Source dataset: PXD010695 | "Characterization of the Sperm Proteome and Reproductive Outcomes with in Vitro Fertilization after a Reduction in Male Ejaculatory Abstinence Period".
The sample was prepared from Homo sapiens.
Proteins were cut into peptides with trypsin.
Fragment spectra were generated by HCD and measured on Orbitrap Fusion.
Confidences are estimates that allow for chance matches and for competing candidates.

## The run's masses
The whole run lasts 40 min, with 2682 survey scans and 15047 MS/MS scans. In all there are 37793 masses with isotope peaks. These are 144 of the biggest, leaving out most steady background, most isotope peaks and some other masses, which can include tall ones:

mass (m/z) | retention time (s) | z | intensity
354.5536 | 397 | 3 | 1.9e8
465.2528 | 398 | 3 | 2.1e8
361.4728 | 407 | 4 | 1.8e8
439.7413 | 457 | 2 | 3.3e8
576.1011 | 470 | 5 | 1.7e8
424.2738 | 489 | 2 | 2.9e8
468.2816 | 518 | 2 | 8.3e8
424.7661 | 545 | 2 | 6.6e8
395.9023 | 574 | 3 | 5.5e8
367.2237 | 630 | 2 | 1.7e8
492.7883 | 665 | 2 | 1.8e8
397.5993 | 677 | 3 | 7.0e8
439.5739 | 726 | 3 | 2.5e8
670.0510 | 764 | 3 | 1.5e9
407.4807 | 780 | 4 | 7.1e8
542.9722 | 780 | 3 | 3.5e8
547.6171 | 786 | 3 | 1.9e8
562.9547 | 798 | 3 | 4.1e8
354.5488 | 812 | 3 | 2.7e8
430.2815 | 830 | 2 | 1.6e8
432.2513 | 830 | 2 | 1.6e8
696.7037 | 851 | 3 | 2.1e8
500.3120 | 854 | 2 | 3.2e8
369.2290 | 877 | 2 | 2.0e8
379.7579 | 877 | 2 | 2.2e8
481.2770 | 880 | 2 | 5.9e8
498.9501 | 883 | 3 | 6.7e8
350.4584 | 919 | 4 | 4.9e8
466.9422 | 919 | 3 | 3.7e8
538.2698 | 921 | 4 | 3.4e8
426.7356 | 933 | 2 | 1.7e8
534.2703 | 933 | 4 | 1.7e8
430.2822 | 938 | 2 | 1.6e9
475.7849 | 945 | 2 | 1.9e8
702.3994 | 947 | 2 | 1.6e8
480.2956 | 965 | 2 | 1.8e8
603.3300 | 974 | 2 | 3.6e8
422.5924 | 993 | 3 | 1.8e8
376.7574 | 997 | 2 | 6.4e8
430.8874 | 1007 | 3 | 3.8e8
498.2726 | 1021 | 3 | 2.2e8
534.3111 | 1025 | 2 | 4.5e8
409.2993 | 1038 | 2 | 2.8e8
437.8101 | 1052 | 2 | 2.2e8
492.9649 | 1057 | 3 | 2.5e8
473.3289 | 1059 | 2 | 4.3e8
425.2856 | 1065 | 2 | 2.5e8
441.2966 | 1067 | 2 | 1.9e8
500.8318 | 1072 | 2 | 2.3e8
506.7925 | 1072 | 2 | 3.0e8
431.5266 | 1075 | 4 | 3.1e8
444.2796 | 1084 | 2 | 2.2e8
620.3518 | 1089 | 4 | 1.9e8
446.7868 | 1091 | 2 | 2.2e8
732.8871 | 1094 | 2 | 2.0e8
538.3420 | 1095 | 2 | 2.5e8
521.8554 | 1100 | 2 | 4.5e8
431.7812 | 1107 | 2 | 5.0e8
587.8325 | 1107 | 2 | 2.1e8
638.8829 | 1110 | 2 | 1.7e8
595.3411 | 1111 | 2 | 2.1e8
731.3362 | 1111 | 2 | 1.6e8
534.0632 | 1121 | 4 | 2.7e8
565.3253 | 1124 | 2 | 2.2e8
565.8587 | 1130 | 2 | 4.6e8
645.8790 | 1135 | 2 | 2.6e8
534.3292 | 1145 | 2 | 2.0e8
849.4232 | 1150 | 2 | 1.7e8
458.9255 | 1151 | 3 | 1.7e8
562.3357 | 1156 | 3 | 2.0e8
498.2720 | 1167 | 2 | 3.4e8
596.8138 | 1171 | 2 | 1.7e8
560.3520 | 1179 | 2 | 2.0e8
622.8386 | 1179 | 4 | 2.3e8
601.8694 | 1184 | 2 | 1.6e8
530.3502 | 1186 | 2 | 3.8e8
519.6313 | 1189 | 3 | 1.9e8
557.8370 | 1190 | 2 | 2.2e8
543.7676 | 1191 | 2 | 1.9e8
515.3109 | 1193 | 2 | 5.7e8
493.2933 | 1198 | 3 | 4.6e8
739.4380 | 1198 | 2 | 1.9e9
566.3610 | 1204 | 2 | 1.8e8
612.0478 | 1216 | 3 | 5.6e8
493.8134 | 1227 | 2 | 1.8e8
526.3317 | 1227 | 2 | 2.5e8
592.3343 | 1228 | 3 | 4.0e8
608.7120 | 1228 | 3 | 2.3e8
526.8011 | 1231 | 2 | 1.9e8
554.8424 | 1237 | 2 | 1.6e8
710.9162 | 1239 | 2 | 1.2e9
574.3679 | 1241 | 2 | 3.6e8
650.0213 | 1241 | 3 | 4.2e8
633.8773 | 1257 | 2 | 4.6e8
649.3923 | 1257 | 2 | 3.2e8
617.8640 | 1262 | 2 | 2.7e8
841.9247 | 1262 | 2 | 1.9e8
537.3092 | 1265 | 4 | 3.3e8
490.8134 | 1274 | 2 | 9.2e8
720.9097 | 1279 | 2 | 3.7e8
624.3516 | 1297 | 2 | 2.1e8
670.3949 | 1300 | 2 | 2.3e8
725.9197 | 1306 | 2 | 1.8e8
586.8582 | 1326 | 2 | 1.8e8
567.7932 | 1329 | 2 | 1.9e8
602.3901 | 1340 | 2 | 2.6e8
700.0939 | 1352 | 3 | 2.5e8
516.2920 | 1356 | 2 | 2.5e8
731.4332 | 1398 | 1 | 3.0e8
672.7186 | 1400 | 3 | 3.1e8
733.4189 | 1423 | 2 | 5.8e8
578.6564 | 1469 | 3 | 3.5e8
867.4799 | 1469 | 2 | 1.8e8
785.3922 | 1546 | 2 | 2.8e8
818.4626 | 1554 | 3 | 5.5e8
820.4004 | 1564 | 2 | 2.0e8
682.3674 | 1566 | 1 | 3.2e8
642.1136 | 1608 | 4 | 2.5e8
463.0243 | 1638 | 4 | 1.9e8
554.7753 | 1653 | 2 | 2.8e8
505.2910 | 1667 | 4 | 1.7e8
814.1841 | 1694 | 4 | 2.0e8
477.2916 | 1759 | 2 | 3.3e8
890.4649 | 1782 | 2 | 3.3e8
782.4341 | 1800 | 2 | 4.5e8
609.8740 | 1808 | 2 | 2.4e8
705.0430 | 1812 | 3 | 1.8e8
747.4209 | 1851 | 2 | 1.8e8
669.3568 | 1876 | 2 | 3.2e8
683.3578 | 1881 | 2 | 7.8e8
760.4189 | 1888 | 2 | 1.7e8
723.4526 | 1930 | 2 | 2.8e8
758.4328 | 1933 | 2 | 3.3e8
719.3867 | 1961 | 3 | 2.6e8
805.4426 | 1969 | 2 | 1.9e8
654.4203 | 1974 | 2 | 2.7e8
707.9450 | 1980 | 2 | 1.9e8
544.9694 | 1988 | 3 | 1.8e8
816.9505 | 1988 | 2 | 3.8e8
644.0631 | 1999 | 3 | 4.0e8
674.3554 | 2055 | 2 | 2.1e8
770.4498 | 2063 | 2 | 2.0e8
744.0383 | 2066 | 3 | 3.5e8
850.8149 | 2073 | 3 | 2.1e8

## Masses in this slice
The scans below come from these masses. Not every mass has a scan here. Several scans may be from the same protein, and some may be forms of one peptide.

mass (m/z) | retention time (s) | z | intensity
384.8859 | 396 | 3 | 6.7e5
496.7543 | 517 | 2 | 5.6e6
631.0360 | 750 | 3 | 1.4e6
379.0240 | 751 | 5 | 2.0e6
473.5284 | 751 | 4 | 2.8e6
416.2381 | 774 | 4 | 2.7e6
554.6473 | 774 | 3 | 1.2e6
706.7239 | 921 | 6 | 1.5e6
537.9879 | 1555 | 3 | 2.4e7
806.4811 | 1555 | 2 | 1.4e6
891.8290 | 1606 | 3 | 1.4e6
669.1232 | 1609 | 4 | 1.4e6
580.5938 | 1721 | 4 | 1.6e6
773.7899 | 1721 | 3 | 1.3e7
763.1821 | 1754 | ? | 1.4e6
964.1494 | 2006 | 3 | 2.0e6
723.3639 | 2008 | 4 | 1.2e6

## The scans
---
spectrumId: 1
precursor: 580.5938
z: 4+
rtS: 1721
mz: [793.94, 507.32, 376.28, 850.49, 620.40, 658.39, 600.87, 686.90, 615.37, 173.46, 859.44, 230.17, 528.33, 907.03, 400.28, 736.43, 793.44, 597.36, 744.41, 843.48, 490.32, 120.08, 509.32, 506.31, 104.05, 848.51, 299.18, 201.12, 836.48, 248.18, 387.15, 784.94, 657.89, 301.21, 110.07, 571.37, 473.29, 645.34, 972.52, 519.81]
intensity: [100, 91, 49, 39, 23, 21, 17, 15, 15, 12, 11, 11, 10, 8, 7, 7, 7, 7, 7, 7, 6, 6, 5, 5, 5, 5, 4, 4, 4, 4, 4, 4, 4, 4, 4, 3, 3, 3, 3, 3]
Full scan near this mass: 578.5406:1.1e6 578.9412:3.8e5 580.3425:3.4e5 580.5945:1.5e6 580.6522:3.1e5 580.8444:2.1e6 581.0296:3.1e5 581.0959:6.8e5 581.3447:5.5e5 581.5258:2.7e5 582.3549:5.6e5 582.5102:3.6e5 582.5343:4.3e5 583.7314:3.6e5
Proposed peptides:
- (tmt)-AVQSLDK(tmt)N(deam)GVDLLMK(tmt): 0.98
Peak labels:
immonium M	104.05
internal SL	201.12
cleaved tag	230.17
b1	301.21
y1	376.28
internal N(deam)GVD	387.15
b2	400.28
internal DK(tmt)	473.29
y2	507.32
b3	528.33
b4-H2O	597.36
b7²⁺	600.87
b4	615.37
y3	620.40
internal DK(tmt)N(deam)G	645.34
b8²⁺	658.39
b9²⁺	686.90
b10²⁺	736.43
b11-H2O²⁺	784.94
b11²⁺	793.94
b6	843.48
y5	848.51
b12²⁺	850.49
b13²⁺	907.03

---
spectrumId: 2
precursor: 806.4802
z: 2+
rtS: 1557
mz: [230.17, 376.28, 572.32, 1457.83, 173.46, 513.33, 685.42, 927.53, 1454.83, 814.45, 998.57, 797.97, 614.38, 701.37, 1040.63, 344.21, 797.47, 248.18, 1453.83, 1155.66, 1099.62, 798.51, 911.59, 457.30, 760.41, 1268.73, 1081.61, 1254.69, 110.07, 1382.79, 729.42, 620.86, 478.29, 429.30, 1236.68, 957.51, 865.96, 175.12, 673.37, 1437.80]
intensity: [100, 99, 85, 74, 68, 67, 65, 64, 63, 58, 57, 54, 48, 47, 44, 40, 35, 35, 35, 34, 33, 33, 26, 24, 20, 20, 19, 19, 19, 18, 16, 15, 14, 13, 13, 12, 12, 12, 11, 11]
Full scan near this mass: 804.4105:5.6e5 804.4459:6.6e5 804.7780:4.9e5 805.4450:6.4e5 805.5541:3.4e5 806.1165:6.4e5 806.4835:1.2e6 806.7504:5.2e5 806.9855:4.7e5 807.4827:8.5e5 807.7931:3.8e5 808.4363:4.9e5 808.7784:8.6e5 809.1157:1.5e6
Proposed peptides:
- (tmt)-NLDELLATHK(tmt): 0.99
Peak labels:
immonium H	110.07
cleaved tag	230.17
b1	344.21
y1	376.28
a2	429.30
b2	457.30
y2	513.33
b3	572.32
y3	614.38
a4	673.37
y4	685.42
b4	701.37
parent-H2O²⁺	797.47
parent-NH3²⁺	797.97
b5	814.45
y6	911.59
b6	927.53
b7	998.57
y7	1040.63
b8-H2O	1081.61
b8	1099.62
y8	1155.66
b9	1236.68
y9	1268.73

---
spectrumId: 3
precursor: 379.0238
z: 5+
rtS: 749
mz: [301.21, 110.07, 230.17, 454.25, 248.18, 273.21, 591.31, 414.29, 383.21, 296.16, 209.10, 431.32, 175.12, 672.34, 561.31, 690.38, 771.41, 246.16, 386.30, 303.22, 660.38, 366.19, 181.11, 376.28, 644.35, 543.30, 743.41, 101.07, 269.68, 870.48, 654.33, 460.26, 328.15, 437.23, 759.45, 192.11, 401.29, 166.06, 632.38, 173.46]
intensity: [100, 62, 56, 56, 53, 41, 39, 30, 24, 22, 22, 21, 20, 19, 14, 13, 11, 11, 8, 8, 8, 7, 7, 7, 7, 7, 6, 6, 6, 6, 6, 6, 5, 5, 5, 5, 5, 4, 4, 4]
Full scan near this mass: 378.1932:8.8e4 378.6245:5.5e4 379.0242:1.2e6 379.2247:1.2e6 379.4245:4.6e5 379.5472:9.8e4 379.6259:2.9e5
Proposed peptides:
- (tmt)-ARALQTTEVVHAHAR via the M+2 peak: 0.90
Peak labels:
immonium Q	101.07
immonium H	110.07
y1	175.12
internal HA-CO	181.11
y3²⁺	192.11
internal HA	209.10
cleaved tag	230.17
y2	246.16
a1	273.21
y5²⁺	296.16
b1	301.21
y3-NH3	366.19
y3	383.21
y4-NH3	437.23
y4	454.25
y5	591.31
y6	690.38

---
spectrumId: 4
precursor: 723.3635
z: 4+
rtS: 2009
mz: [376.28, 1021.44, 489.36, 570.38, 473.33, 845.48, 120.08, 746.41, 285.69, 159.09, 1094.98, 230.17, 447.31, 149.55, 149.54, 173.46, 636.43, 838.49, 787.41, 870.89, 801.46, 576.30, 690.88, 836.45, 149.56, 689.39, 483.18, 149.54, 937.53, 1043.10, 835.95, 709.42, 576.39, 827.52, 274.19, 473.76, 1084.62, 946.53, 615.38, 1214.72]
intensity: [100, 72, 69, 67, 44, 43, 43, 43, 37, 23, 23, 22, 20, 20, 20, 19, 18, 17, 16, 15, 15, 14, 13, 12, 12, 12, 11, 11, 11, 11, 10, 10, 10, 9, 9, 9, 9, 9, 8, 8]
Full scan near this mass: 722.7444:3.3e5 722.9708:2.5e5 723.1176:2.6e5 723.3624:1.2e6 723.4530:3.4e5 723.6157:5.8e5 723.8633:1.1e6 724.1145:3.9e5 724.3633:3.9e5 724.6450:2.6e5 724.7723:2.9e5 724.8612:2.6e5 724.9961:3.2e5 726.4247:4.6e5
Proposed peptides:
- (tmt)-VSC(cam)LGVTDDGM(ox)AVATGSWDSFLK(tmt): 0.90
Peak labels:
immonium F	120.08
immonium W	159.09
cleaved tag	230.17
y1	376.28
y2	489.36
b3	576.30
y3	636.43
b4	689.39
b5	746.41
y5	838.49
b6	845.48
b7	946.53

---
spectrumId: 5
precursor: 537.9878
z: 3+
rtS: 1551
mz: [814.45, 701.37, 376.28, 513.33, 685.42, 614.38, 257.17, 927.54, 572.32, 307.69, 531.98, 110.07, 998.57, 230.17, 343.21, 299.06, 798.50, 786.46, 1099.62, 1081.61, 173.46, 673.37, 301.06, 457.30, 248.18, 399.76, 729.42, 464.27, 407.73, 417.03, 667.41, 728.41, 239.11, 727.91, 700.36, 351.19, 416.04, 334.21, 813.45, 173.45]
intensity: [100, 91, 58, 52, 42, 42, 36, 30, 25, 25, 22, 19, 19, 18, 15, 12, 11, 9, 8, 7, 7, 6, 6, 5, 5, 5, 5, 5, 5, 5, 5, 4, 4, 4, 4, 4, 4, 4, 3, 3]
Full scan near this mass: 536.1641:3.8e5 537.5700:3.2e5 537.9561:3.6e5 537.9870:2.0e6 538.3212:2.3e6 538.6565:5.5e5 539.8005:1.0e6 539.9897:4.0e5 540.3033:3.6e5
Same neutral mass as scan 2, at another charge and at about the same time. Shared peaks include scan 2's b5, b6, b7, b8, y1, y2, y3 and y4.
Proposed peptides:
- (tmt)-NLDELLATHK(tmt): 0.99
Peak labels:
immonium H	110.07
cleaved tag	230.17
internal TH	239.11
y2²⁺	257.17
y3²⁺	307.69
y4-H2O²⁺	334.21
y4²⁺	343.21
y1	376.28
y5²⁺	399.76
b2	457.30
y2	513.33
parent-H2O³⁺	531.98
b3	572.32
y3	614.38
y4-H2O	667.41
a4	673.37
y4	685.42
b4	701.37
a5	786.46
y5	798.50
b5	814.45
b6	927.54
b7	998.57
b8-H2O	1081.61
b8	1099.62

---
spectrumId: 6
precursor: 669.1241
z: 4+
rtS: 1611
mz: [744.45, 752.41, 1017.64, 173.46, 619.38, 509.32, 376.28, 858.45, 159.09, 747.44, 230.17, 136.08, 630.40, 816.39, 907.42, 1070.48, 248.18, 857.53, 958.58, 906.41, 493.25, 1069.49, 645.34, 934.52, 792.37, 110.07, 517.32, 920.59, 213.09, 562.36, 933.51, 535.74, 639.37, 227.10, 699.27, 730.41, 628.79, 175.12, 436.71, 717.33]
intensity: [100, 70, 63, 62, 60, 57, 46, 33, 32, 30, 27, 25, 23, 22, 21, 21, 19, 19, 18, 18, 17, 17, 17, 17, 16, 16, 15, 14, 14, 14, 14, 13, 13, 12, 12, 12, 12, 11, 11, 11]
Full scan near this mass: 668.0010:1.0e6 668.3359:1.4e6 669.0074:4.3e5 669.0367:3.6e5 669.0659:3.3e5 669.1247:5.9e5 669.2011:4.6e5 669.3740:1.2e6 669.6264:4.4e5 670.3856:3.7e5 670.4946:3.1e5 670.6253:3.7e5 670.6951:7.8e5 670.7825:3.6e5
Proposed peptides:
- (tmt)-LSSLNLTPDPEMEPPPK(tmt)PPR: 0.99
Peak labels:
y1	175.12
internal PD	213.09
internal PE	227.10
cleaved tag	230.17
y7²⁺	509.32
b3	517.32
b4	630.40
y9²⁺	639.37
internal PDPEME	699.27
b5	744.45
y11²⁺	752.41
b6	857.53
y13²⁺	858.45
y6	920.59
b7	958.58
y7	1017.64
Likely also present: (tmt)-ETQGM(ox)NYWQGWK(tmt)/3 at m/z 668.00, with y1 376.28, y2 562.36, y3 619.38, b4 645.34, y4 747.44, b5 792.37, y5 933.51, b7 1069.49

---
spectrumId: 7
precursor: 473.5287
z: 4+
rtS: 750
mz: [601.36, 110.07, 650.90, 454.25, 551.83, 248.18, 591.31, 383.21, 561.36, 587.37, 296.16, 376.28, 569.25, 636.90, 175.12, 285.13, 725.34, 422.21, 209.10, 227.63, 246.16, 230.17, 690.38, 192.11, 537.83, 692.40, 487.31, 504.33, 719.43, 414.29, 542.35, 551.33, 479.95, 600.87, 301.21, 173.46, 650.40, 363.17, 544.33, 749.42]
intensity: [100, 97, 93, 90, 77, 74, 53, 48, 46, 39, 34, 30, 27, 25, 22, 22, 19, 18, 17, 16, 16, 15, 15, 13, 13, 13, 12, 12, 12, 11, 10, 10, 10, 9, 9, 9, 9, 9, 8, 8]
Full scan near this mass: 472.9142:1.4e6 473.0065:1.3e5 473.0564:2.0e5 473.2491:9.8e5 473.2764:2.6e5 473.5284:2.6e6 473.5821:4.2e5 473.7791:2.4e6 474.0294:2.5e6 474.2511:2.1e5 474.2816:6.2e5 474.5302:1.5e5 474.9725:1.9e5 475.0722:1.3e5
Proposed peptides:
- (tmt)-ARALQTTEVVHAHAR via the M+2 peak: 0.90
Peak labels:
immonium H	110.07
y1	175.12
y3²⁺	192.11
y4²⁺	227.63
cleaved tag	230.17
y2	246.16
y5²⁺	296.16
b1	301.21
y3	383.21
y4	454.25
y5	591.31
y6	690.38

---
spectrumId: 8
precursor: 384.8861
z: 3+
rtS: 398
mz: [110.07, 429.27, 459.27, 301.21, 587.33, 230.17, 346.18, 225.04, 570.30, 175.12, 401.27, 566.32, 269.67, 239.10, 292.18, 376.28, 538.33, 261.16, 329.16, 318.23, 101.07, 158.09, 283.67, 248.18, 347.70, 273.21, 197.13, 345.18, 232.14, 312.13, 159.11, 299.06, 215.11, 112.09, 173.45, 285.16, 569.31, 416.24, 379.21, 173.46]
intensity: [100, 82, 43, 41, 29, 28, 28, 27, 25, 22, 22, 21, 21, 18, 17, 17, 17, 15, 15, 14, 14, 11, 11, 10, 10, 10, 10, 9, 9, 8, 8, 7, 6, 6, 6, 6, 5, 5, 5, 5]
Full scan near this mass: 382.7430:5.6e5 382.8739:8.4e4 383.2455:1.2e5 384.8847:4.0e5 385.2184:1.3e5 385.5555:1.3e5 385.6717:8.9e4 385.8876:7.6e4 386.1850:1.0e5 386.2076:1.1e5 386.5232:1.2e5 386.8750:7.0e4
Proposed peptides:
- (tmt)-AQHQINGR: 0.99
Peak labels:
immonium Q	101.07
immonium H	110.07
immonium R-NH3	112.09
y1-NH3	158.09
y1	175.12
y2-NH3	215.11
cleaved tag	230.17
y2	232.14
a1	273.21
b3²⁺	283.67
b1	301.21
y3-NH3	329.16
y3	346.18
b4²⁺	347.70
parent-NH3³⁺	379.21
a2	401.27
b2	429.27
y4	459.27
a3	538.33
b3	566.32
y5-NH3	570.30
y5	587.33

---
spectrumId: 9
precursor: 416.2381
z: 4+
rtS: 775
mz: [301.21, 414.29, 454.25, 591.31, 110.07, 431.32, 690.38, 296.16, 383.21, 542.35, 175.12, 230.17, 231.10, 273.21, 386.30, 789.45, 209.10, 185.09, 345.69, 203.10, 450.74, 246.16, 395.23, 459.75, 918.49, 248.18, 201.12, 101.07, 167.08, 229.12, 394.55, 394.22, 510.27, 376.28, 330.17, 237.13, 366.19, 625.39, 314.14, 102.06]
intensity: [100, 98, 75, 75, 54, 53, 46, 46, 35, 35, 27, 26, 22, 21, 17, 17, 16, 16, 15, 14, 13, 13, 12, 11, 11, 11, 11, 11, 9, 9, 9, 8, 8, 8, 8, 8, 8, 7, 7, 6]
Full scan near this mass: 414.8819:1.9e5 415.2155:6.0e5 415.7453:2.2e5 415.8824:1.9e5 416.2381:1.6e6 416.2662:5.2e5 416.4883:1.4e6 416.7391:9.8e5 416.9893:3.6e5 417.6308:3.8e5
Proposed peptides:
- (tmt)-ALQTTEVVHAHAR: 0.99
Peak labels:
immonium Q	101.07
immonium E	102.06
immonium H	110.07
y1	175.12
internal TT-H2O	185.09
internal EV-CO	201.12
internal TT	203.10
internal HA	209.10
internal EV	229.12
cleaved tag	230.17
internal TE	231.10
internal VH	237.13
y2	246.16
a1	273.21
y5²⁺	296.16
b1	301.21
internal TEV	330.17
y6²⁺	345.69
y3-NH3	366.19
y3	383.21
a2	386.30
y7²⁺	395.23
b2	414.29
y8-H2O²⁺	450.74
y4	454.25
y8²⁺	459.75
y9²⁺	510.27
b3	542.35
y5	591.31
b4-H2O	625.39
y6	690.38
y7	789.45
y8	918.49

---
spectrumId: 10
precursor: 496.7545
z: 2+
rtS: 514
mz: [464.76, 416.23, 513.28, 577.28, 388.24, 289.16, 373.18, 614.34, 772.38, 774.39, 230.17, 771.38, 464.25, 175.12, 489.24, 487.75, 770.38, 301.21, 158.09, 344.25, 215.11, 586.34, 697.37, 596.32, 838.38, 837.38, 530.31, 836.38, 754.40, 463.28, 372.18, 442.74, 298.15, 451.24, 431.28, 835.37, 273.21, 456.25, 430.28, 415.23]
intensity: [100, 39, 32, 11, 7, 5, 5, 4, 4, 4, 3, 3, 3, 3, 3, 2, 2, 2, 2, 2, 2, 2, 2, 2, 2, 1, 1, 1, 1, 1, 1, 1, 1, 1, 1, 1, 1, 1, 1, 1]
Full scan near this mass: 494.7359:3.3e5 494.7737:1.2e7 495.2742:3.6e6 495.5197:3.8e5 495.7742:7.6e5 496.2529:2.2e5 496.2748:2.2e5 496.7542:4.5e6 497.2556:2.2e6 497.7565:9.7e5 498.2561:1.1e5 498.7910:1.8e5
Proposed peptides:
- (tmt)-ADPTM(ox)GR: 0.99
Peak labels:
y1-NH3	158.09
y1	175.12
y2-NH3	215.11
cleaved tag	230.17
a1	273.21
b1	301.21
a2	388.24
b2	416.23
parent-CH4SO²⁺	464.76
parent-H2O²⁺	487.75
y5-CH4SO	513.28
y5	577.28
a4	586.34
b4-H2O	596.32
b4	614.34
b5-CH4SO	697.37
b6-CH4SO	754.40

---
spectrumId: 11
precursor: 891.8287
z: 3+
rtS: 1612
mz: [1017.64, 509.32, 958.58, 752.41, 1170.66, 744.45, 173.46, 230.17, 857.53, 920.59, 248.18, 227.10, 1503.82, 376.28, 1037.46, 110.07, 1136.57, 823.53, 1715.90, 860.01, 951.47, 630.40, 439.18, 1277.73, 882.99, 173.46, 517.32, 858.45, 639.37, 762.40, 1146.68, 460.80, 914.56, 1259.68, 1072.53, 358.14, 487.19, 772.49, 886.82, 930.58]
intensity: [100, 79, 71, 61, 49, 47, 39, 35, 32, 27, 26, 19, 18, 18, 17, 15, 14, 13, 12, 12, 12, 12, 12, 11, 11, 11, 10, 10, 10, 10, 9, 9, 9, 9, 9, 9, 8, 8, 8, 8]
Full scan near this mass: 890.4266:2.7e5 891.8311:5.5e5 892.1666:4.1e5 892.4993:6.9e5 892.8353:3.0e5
Same neutral mass as scan 6, at another charge and at about the same time. The peaks in common include that scan's b6, b7, y6, y7, y7²⁺, y9²⁺, y11²⁺ and y13²⁺.
Proposed peptides:
- (tmt)-LSSLNLTPDPEMEPPPK(tmt)PPR: 0.99
Peak labels:
internal PE	227.10
cleaved tag	230.17
internal PEM	358.14
internal PDPE	439.18
y6²⁺	460.80
internal PEME	487.19
y7²⁺	509.32
b3	517.32
b4	630.40
y9²⁺	639.37
b5	744.45
y11²⁺	752.41
y5	823.53
b6	857.53
y13²⁺	858.45
y6	920.59
a7	930.58
b7	958.58
y7	1017.64
y8	1146.68
b9	1170.66
y9	1277.73
y11	1503.82
y13	1715.90

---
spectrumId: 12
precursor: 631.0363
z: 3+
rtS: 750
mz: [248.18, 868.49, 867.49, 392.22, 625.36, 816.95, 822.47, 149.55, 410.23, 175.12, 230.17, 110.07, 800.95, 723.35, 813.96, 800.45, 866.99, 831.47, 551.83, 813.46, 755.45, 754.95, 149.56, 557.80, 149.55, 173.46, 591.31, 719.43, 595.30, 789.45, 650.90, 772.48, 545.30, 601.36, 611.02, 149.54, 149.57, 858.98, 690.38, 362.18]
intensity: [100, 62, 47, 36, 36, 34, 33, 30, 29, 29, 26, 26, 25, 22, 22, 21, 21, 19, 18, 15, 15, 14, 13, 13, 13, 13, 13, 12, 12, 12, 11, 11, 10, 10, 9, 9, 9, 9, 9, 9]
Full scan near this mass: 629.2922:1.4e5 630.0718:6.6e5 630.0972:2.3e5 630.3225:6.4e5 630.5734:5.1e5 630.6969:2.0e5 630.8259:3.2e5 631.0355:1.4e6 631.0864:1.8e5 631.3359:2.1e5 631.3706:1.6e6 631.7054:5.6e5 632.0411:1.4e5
Proposed peptides:
- (tmt)-ARALQTTEVVHAHAR via the M+2 peak: 0.60
Peak labels:
immonium H	110.07
y1	175.12
cleaved tag	230.17
y5	591.31
y6	690.38
y7	789.45
b13-H2O²⁺	813.46
b13-H2O²⁺ M+1	813.96
b13²⁺	822.47

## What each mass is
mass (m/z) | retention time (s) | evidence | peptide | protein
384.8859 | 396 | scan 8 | (tmt)-AQHQINGR | TEKTL1
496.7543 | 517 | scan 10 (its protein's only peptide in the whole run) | (tmt)-ADPTM(ox)GR | FSCN3 (rests on one peptide)
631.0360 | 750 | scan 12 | (tmt)-ARALQTTEVVHAHAR via the M+2 peak (uncertain) | TEKTL1, if the peptide is right
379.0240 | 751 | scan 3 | (tmt)-ARALQTTEVVHAHAR via the M+2 peak | TEKTL1
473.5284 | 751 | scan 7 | (tmt)-ARALQTTEVVHAHAR via the M+2 peak | TEKTL1
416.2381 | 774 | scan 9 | (tmt)-ALQTTEVVHAHAR | TEKTL1
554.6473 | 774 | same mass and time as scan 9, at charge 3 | (tmt)-ALQTTEVVHAHAR | TEKTL1
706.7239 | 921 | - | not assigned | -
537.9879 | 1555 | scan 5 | (tmt)-NLDELLATHK(tmt) | TEKTL1
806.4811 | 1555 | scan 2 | (tmt)-NLDELLATHK(tmt) | TEKTL1
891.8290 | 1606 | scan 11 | (tmt)-LSSLNLTPDPEMEPPPK(tmt)PPR | MICAL1
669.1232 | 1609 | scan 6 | (tmt)-LSSLNLTPDPEMEPPPK(tmt)PPR | MICAL1
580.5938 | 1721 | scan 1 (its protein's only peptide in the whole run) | (tmt)-AVQSLDK(tmt)N(deam)GVDLLMK(tmt) | ARPC5 (rests on one peptide)
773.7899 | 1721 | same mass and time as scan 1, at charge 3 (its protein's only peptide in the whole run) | (tmt)-AVQSLDK(tmt)N(deam)GVDLLMK(tmt) | ARPC5 (rests on one peptide)
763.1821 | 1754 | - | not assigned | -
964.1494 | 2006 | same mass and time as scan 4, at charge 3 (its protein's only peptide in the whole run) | (tmt)-VSC(cam)LGVTDDGM(ox)AVATGSWDSFLK(tmt) | GNB2 (or a close relative) (rests on one peptide)
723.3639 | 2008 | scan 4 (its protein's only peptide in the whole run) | (tmt)-VSC(cam)LGVTDDGM(ox)AVATGSWDSFLK(tmt) | GNB2 (or a close relative) (rests on one peptide)

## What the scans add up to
- Scans 2, 3, 5, 7, 8 and 9: 4 peptides of Tektin-like protein 1 (TEKTL1, Q8IYK2). These scans cover residues 117-131, 143-150 and 432-441 of its 499 residues. Scan 12 may belong here too.